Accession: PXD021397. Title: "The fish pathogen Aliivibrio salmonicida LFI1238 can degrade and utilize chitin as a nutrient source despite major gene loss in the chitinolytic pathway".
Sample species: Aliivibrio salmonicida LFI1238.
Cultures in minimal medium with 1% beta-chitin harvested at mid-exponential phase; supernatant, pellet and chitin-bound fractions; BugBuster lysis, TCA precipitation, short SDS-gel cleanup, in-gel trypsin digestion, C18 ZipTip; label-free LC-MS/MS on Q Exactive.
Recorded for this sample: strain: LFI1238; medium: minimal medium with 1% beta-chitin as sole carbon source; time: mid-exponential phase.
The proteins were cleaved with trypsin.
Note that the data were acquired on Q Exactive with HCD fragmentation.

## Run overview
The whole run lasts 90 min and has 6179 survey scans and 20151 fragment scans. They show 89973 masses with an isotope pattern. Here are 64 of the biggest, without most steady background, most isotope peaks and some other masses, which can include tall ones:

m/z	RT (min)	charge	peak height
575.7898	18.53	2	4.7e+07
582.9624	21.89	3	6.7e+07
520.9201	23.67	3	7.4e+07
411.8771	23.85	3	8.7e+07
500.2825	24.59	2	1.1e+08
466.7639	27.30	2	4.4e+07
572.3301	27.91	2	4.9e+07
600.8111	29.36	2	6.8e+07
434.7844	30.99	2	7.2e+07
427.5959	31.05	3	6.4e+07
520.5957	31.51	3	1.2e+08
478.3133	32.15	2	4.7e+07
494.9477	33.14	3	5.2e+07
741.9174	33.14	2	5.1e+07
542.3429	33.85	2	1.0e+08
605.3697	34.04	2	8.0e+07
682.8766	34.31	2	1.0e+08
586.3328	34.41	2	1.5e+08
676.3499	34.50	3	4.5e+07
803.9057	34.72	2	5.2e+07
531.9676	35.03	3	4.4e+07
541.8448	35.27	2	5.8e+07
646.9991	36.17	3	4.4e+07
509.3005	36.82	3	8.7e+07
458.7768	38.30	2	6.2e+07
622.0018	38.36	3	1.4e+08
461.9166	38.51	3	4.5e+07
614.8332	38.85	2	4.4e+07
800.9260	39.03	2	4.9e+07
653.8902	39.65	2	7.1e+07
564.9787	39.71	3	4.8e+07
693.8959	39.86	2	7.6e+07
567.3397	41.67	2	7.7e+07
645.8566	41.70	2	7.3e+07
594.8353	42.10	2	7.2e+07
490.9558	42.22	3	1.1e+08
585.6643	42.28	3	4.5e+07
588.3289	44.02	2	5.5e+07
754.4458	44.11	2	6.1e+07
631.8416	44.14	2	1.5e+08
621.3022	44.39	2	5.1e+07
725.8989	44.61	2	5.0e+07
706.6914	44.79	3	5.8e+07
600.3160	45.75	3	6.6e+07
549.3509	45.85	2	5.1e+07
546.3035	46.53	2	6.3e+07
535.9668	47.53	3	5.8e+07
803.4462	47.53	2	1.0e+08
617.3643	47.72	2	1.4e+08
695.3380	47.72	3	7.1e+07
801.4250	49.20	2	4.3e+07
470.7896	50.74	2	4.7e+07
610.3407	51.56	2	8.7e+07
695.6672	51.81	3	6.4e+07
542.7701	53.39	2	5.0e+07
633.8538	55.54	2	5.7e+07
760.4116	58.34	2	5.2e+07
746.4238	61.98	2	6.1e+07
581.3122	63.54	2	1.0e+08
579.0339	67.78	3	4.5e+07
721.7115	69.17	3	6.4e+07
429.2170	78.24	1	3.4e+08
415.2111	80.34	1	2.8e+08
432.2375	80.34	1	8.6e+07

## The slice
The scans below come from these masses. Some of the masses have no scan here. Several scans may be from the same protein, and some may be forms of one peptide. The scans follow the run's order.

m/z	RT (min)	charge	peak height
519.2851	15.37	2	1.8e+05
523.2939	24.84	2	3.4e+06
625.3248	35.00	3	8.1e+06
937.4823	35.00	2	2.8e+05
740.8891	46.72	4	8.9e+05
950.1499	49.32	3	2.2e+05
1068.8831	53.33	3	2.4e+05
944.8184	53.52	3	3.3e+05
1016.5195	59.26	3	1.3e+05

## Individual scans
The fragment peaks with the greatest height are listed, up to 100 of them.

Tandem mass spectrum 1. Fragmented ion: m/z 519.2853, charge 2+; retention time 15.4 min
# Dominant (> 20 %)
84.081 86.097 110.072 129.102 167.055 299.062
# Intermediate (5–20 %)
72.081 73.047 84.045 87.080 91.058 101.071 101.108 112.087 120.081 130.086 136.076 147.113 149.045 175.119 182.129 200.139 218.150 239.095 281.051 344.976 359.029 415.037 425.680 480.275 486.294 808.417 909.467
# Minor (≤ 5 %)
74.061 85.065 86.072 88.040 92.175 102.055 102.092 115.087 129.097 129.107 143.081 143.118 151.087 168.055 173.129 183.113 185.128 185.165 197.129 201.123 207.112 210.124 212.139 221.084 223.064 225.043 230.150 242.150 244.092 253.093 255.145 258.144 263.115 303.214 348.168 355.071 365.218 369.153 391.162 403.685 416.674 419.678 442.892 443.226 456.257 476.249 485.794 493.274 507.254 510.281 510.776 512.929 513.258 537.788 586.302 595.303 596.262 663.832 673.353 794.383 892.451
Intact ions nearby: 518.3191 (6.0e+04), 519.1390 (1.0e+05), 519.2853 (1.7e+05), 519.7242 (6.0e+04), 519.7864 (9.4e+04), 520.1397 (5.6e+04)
Candidates, best first:
- KTSLDQFAK: secure
Source protein: DNA gyrase subunit A (gyrA, B6EN41)
Peak assignments:
- 74.061: immonium T
- 84.045: immonium Q-NH3
- 84.081: immonium K-NH3
- 86.097: immonium L/I
- 88.040: immonium D
- 101.071: immonium Q
- 101.108: a1
- 120.081: immonium F
- 129.102: y1-H2O
- 130.086: y1-NH3
- 147.113: y1
- 200.139: y2-H2O
- 201.123: y2-NH3
- 212.139: b2-H2O
- 218.150: y2
- 230.150: b2
- 365.218: y3
- 476.249: y4-NH3
- 493.274: y4
- 510.281: p-H2O²⁺
- 510.776: p-NH3²⁺
- 673.353: b6
- 808.417: y7
- 909.467: y8

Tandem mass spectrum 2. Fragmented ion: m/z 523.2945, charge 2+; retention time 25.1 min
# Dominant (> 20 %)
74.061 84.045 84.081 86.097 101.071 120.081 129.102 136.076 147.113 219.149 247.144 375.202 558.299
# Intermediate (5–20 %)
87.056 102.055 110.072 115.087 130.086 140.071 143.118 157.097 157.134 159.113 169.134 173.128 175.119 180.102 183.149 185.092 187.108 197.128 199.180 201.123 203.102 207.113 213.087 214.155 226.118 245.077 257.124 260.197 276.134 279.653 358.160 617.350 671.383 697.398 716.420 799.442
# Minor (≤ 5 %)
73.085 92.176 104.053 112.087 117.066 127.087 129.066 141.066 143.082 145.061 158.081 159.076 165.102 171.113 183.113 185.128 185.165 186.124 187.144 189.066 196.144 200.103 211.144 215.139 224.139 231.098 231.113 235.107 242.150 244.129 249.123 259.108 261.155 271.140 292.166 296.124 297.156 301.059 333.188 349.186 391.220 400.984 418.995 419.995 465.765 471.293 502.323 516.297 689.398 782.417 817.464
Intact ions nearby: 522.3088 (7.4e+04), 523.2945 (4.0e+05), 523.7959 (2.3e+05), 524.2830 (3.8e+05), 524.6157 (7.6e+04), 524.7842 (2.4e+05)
Candidates, best first:
- VFQLPQASR: secure
Source protein: DNA gyrase subunit A (gyrA, B6EN41)
Peak assignments:
- 84.045: immonium Q-NH3
- 86.097: immonium L/I
- 101.071: immonium Q
- 112.087: immonium R-NH3
- 120.081: immonium F
- 175.119: y1
- 219.149: a2
- 247.144: b2
- 271.140: y5-NH3²⁺
- 279.653: y5²⁺
- 297.156: PQA internal
- 333.188: y3
- 375.202: b3
- 391.220: y7-H2O²⁺
- 558.299: y5
- 671.383: y6
- 782.417: y7-NH3
- 799.442: y7
Probable second peptide in the scan: ETTVDEIIK, charge 2, m/z 524.28; its peaks: y1 147.113, b2 231.098, y2 260.197, y4 502.323, y5 617.350, y6 716.420, y7 817.464

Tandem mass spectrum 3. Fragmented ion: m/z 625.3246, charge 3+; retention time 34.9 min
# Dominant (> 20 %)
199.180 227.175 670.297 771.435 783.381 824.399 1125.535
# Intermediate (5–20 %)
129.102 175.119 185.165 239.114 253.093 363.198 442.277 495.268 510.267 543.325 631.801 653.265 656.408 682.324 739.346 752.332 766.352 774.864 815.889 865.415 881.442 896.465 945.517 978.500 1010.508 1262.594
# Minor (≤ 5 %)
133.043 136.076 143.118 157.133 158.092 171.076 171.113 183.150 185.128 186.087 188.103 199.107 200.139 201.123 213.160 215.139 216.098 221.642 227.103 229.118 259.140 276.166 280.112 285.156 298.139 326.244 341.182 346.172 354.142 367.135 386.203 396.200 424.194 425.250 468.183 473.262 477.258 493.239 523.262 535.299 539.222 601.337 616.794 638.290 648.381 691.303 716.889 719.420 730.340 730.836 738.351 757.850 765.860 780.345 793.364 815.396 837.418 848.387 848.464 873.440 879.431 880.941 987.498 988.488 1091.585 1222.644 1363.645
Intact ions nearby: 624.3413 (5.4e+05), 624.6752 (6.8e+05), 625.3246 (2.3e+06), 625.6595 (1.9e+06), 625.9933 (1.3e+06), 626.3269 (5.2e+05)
Candidates, best first:
- LLVANTHDNILC[+57.0215]FSTR: secure
Source protein: DNA gyrase subunit A (gyrA, B6EN41)
Peak assignments:
- 133.043: immonium C(cam)
- 143.118: VA-CO internal
- 158.092: y1-NH3
- 171.113: VA internal
- 175.119: y1
- 185.165: LV-CO internal
- 186.087: AN internal
- 188.103: NT-CO internal
- 199.180: a2
- 213.160: LV internal
- 216.098: NT internal
- 227.175: b2
- 239.114: TH internal
- 253.093: HD internal
- 259.140: y2-NH3
- 276.166: y2
- 285.156: VAN internal
- 326.244: b3
- 346.172: y3-NH3
- 354.142: THD internal
- 363.198: y3
- 367.135: HDN internal
- 386.203: VANT internal
- 424.194: ANTH internal
- 468.183: NTHD internal
- 493.239: y4-NH3
- 510.267: y4
- 631.801: y10²⁺
- 653.265: y5-NH3
- 670.297: y5
- 682.324: y11²⁺
- 730.340: y12-H2O²⁺
- 730.836: y12-NH3²⁺
- 739.346: y12²⁺
- 765.860: y13-H2O²⁺
- 766.352: y6-NH3
- 774.864: y13²⁺
- 783.381: y6
- 815.396: y14-H2O²⁺
- 815.889: y14-NH3²⁺
- 824.399: y14²⁺
- 879.431: y7-NH3
- 880.941: y15²⁺
- 881.442: y15²⁺ isotope
- 896.465: y7
- 978.500: b9
- 1010.508: y8
- 1091.585: b10
- 1125.535: y9
- 1262.594: y10
- 1363.645: y11
Probable second peptide in the scan: MKVEITGNNIDITPGIR, charge 3, m/z 624.34; its peaks: y4 442.277, y5 543.325, b5 601.337, y6 656.408, y7 771.435, b9 987.498

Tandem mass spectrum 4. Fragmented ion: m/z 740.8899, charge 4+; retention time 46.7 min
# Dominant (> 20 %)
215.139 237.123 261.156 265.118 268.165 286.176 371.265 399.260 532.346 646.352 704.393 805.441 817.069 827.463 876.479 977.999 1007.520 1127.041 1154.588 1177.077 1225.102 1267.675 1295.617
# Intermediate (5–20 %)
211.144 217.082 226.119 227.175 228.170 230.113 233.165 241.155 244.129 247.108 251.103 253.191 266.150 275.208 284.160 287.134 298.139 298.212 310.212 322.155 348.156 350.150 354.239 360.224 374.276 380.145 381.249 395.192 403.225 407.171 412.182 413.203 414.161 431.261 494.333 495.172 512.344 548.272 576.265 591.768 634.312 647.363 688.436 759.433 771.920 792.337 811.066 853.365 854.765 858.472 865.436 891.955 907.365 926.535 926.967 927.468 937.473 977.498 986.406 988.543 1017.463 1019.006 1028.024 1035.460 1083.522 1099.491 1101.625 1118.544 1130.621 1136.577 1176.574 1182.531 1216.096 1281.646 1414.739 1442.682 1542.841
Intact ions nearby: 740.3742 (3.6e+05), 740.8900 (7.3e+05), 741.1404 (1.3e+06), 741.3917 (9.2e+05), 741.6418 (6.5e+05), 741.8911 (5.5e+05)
Candidates, best first:
- ITAILPVSEYSEDKFIFMATGDGTVKK: secure
Source protein: DNA gyrase subunit A (gyrA, B6EN41)
Peak assignments:
- 211.144: LP internal
- 215.139: b2
- 217.082: SE internal
- 227.175: IL internal
- 228.170: VK internal
- 230.113: ATG internal
- 244.129: DK internal
- 251.103: YS internal
- 266.150: PVS-H2O internal
- 268.165: b3-H2O
- 275.208: y2
- 284.160: PVS internal
- 286.176: b3
- 298.212: AIL internal
- 310.212: LPV internal
- 350.150: FMA internal
- 371.265: a4
- 374.276: y3
- 380.145: SEY internal
- 381.249: b4-H2O
- 399.260: b4
- 403.225: y8²⁺
- 413.203: PVSE internal
- 494.333: b5-H2O
- 495.172: YSED internal
- 512.344: b5
- 532.346: y5
- 576.265: PVSEY internal
- 704.393: y7
- 771.920: y14²⁺
- 805.441: y8
- 817.069: y22³⁺
- 854.765: y23³⁺
- 858.472: y9-H2O
- 876.479: y9
- 937.473: y17²⁺
- 1007.520: y10
- 1019.006: y18²⁺
- 1083.522: y19²⁺
- 1127.041: y20²⁺
- 1136.577: y11-H2O
- 1154.588: y11
- 1176.574: y21²⁺
- 1177.077: y21²⁺ isotope
- 1216.096: y22-H2O²⁺
- 1225.102: y22²⁺
- 1267.675: y12
- 1281.646: y23²⁺
- 1414.739: y13
- 1542.841: y14
Probable second peptide in the scan: YTTAEDIDHAITQISQAVNK, charge 3, m/z 740.04; its peaks: y2 261.156, b2 265.118, y3 360.224, y4 431.261, y6 646.352, y7 759.433, y9 988.543, y10 1101.625

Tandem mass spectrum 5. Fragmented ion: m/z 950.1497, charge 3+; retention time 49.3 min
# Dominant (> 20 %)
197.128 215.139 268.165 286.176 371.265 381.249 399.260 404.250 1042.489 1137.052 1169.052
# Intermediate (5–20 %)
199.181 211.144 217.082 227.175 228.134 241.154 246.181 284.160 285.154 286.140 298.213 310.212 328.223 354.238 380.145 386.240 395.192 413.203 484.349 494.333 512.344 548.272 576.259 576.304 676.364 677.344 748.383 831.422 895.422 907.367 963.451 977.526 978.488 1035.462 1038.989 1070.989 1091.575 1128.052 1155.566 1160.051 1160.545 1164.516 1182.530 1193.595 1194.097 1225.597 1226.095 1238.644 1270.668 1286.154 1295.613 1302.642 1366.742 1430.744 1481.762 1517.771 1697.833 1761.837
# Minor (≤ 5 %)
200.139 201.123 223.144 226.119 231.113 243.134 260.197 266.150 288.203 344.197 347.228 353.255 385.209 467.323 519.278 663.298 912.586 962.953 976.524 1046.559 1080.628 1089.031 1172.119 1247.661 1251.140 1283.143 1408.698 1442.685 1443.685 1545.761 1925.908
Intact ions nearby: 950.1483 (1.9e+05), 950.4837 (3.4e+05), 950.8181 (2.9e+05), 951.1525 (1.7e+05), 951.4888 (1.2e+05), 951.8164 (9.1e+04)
Compared with scan 4, this peptide measures about 112.10 Da lighter. Recurring here: scan 4's b2, b3, b4 and b5. Shifted by that mass: that scan's y10 to 895.422 (y9 here), y11 to 1042.489 (y10 here), y12 to 1155.566 (y11 here), y13 to 1302.642 (y12 here), y14 to 1430.744 (y13 here).
Candidates, best first:
- ITAILPVSEYSEDKFIFM[+15.9949]ATGDGTVK: secure
Source protein: DNA gyrase subunit A (gyrA, B6EN41)
Peak assignments:
- 197.128: b2-H2O
- 199.181: IL-CO internal
- 201.123: TV internal
- 211.144: LP internal
- 215.139: b2
- 217.082: SE internal
- 227.175: IL internal
- 246.181: y2
- 266.150: PVS-H2O internal
- 268.165: b3-H2O
- 284.160: PVS internal
- 286.176: b3
- 298.213: AIL internal
- 310.212: LPV internal
- 347.228: y3
- 371.265: a4
- 380.145: SEY internal
- 381.249: b4-H2O
- 386.240: y4-H2O
- 399.260: b4
- 404.250: y4
- 413.203: PVSE internal
- 484.349: a5
- 494.333: b5-H2O
- 512.344: b5
- 519.278: y5
- 576.304: y6
- 663.298: PVSEYS internal
- 677.344: y7
- 748.383: y8
- 831.422: y9-CH4SO
- 895.422: y9
- 962.953: y17²⁺
- 963.451: y17²⁺ isotope
- 978.488: y10-CH4SO
- 1038.989: y19-CH4SO²⁺
- 1042.489: y10
- 1070.989: y19²⁺
- 1091.575: y11-CH4SO
- 1137.052: y21-CH4SO²⁺
- 1155.566: y11
- 1160.051: y21-H2O²⁺
- 1160.545: y21-NH3²⁺
- 1169.052: y21²⁺
- 1193.595: y22-CH4SO²⁺
- 1194.097: y22-CH4SO²⁺ isotope
- 1225.597: y22²⁺
- 1226.095: y22²⁺ isotope
- 1238.644: y12-CH4SO
- 1302.642: y12
- 1366.742: y13-CH4SO
- 1430.744: y13
- 1481.762: y14-CH4SO
- 1545.761: y14
- 1697.833: y16-CH4SO
- 1761.837: y16

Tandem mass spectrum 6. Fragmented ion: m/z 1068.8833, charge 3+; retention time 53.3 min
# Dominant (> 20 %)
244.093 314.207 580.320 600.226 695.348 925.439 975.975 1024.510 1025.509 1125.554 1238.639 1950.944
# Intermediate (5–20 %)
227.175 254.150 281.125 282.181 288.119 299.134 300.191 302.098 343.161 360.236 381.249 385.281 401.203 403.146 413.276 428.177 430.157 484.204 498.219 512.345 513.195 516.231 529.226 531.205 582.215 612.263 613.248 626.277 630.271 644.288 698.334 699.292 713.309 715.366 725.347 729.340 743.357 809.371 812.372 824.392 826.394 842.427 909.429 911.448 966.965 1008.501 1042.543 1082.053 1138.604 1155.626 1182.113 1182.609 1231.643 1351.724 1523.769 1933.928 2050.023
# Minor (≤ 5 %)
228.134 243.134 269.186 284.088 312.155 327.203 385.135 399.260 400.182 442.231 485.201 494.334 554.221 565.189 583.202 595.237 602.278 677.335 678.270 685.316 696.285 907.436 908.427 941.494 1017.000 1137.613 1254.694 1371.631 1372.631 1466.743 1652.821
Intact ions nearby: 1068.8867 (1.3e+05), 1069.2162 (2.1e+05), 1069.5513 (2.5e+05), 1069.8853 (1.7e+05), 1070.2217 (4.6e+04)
Candidates, best first:
- LTGEDQVVSLIVPSNEGDILTVTEN[+0.9840]GYGKR: secure
Source protein: DNA gyrase subunit A (gyrA, B6EN41)
Peak assignments:
- 227.175: LI internal
- 228.134: QV internal
- 244.093: DQ internal
- 254.150: b3-H2O
- 281.125: PSN-H2O internal
- 282.181: VSL-H2O internal
- 284.088: GED-H2O internal
- 288.119: TGE internal
- 299.134: PSN internal
- 300.191: VSL internal
- 302.098: GED internal
- 314.207: SLI internal
- 327.203: QVV internal
- 343.161: DQV internal
- 360.236: y3
- 399.260: VVSL internal
- 401.203: b4
- 403.146: TGED internal
- 413.276: VSLI internal
- 428.177: PSNE internal
- 430.157: GEDQ internal
- 442.231: DQVV internal
- 485.201: PSNEG internal
- 498.219: b5-H2O
- 516.231: b5
- 580.320: y5
- 600.226: PSNEGD internal
- 626.277: b6-H2O
- 644.288: b6
- 695.348: y6
- 715.366: a7
- 725.347: b7-H2O
- 743.357: b7
- 824.392: y7
- 842.427: b8
- 907.436: y8-H2O
- 911.448: b9-H2O
- 925.439: y8
- 966.965: y18-H2O²⁺
- 975.975: y18²⁺
- 1017.000: y19-NH3²⁺
- 1024.510: y9
- 1025.509: y19²⁺
- 1042.543: b10
- 1082.053: y20²⁺
- 1125.554: y10
- 1137.613: b11-H2O
- 1155.626: b11
- 1182.113: y22²⁺
- 1182.609: y22²⁺ isotope
- 1231.643: y23²⁺
- 1238.639: y11
- 1254.694: b12
- 1466.743: y13
- 1523.769: y14
- 1652.821: y15
- 1933.928: y18-NH3
- 1950.944: y18
- 2050.023: y19

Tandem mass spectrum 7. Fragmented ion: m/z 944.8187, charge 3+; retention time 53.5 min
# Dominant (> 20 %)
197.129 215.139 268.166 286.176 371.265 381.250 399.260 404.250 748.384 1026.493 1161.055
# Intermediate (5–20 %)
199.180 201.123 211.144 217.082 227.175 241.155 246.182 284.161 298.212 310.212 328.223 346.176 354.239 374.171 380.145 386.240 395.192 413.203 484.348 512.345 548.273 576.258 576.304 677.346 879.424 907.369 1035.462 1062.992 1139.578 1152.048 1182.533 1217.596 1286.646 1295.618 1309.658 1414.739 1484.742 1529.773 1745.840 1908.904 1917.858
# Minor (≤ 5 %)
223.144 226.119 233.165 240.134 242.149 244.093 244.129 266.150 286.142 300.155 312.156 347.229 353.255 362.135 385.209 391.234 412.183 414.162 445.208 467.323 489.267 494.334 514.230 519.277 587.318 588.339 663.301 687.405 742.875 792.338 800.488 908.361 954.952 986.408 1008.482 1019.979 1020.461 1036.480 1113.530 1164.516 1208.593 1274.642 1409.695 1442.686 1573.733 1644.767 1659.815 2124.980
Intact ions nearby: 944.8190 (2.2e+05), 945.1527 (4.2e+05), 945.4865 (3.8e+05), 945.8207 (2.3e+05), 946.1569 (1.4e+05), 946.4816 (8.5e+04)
Against scan 5, the neutral mass is about 15.99 Da lighter. Recurring here: that scan's b5, y2, y3, y4, y5, y6, y7 and y8. Shifted by that mass: that scan's y9 to 879.424, y10 to 1026.493, y11 to 1139.578, y12 to 1286.646, y13 to 1414.739.
Candidates, best first:
- ITAILPVSEYSEDKFIFMATGDGTVK: secure
Source protein: DNA gyrase subunit A (gyrA, B6EN41)
Peak assignments:
- 197.129: b2-H2O
- 199.180: IL-CO internal
- 201.123: TV internal
- 211.144: LP internal
- 215.139: b2
- 217.082: SE internal
- 227.175: IL internal
- 244.129: DK internal
- 246.182: y2
- 266.150: PVS-H2O internal
- 268.166: b3-H2O
- 284.161: PVS internal
- 286.176: b3
- 298.212: AIL internal
- 310.212: LPV internal
- 347.229: y3
- 362.135: SEY-H2O internal
- 371.265: a4
- 380.145: SEY internal
- 381.250: b4-H2O
- 386.240: y4-H2O
- 399.260: b4
- 404.250: y4
- 413.203: PVSE internal
- 484.348: a5
- 494.334: b5-H2O
- 512.345: b5
- 519.277: y5
- 576.304: y6
- 663.301: PVSEYS internal
- 677.346: y7
- 748.384: y8
- 879.424: y9
- 954.952: y17²⁺
- 1008.482: y10-H2O
- 1026.493: y10
- 1062.992: y19²⁺
- 1139.578: y11
- 1152.048: y21-H2O²⁺
- 1161.055: y21²⁺
- 1208.593: y22-H2O²⁺
- 1217.596: y22²⁺
- 1286.646: y12
- 1309.658: y24²⁺
- 1414.739: y13
- 1529.773: y14
- 1745.840: y16
- 1908.904: y17
- 2124.980: y19

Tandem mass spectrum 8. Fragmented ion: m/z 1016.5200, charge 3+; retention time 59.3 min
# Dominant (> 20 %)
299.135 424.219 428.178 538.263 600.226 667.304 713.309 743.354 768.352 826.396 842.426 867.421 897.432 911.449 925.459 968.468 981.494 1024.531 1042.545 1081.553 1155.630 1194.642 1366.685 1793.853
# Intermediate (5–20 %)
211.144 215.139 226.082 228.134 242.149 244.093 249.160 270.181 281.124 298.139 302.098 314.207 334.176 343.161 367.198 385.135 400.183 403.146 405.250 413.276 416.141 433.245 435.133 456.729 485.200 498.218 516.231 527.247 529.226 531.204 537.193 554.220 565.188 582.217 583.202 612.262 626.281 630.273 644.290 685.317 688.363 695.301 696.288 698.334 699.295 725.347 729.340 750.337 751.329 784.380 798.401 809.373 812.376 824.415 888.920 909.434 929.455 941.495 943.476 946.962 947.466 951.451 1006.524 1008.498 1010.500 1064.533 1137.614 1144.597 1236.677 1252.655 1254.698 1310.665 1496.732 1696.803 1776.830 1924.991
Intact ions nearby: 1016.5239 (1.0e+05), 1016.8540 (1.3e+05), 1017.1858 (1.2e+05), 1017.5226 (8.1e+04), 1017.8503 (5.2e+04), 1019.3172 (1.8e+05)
Relative to scan 6, the neutral mass is about 157.09 Da lighter. Shared peaks include scan 6's b5, b6, b7, b8, b10, b11 and b12. Moved by the same mass: that scan's y6 to 538.263 (y5 here), y7 to 667.304 (y6 here), y8 to 768.352 (y7 here), y9 to 867.421 (y8 here), y10 to 968.468 (y9 here).
Candidates, best first:
- LTGEDQVVSLIVPSNEGDILTVTENGYGK: secure
Source protein: DNA gyrase subunit A (gyrA, B6EN41)
Peak assignments:
- 215.139: b2
- 228.134: QV internal
- 244.093: DQ internal
- 281.124: PSN-H2O internal
- 299.135: PSN internal
- 302.098: GED internal
- 314.207: SLI internal
- 343.161: DQV internal
- 367.198: y3
- 403.146: TGED internal
- 413.276: VSLI internal
- 416.141: NEGD internal
- 424.219: y4
- 428.178: PSNE internal
- 485.200: PSNEG internal
- 498.218: b5-H2O
- 516.231: b5
- 538.263: y5
- 600.226: PSNEGD internal
- 626.281: b6-H2O
- 644.290: b6
- 667.304: y6
- 725.347: b7-H2O
- 743.354: b7
- 750.337: y7-H2O
- 751.329: y7-NH3
- 768.352: y7
- 824.415: b8-H2O
- 842.426: b8
- 867.421: y8
- 888.920: y17-NH3²⁺
- 897.432: y17²⁺
- 911.449: b9-H2O
- 929.455: b9
- 946.962: y18²⁺
- 947.466: y18²⁺ isotope
- 951.451: y9-NH3
- 968.468: y9
- 1024.531: b10-H2O
- 1042.545: b10
- 1064.533: y10-NH3
- 1081.553: y10
- 1137.614: b11-H2O
- 1144.597: y22-NH3²⁺
- 1155.630: b11
- 1194.642: y11
- 1236.677: b12-H2O
- 1254.698: b12
- 1366.685: y13
- 1696.803: y16
- 1776.830: y17-NH3
- 1793.853: y17

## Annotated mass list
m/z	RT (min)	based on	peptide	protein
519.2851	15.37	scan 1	KTSLDQFAK	gyrA
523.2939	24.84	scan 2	VFQLPQASR	gyrA
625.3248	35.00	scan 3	LLVANTHDNILC[+57.0215]FSTR	gyrA
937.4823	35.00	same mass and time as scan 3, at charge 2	LLVANTHDNILC[+57.0215]FSTR	gyrA
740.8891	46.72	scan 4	ITAILPVSEYSEDKFIFMATGDGTVKK	gyrA
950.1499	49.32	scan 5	ITAILPVSEYSEDKFIFM[+15.9949]ATGDGTVK	gyrA
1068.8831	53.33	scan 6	LTGEDQVVSLIVPSNEGDILTVTEN[+0.9840]GYGKR	gyrA
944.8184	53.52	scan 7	ITAILPVSEYSEDKFIFMATGDGTVK	gyrA
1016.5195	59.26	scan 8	LTGEDQVVSLIVPSNEGDILTVTENGYGK	gyrA

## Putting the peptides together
- Scans 1, 2, 3, 4, 5, 6, 7 and 8: 7 peptides of DNA gyrase subunit A (gyrA, B6EN41). These scans cover residues 586-601, 609-617, 636-670 and 731-760 of its 885 residues.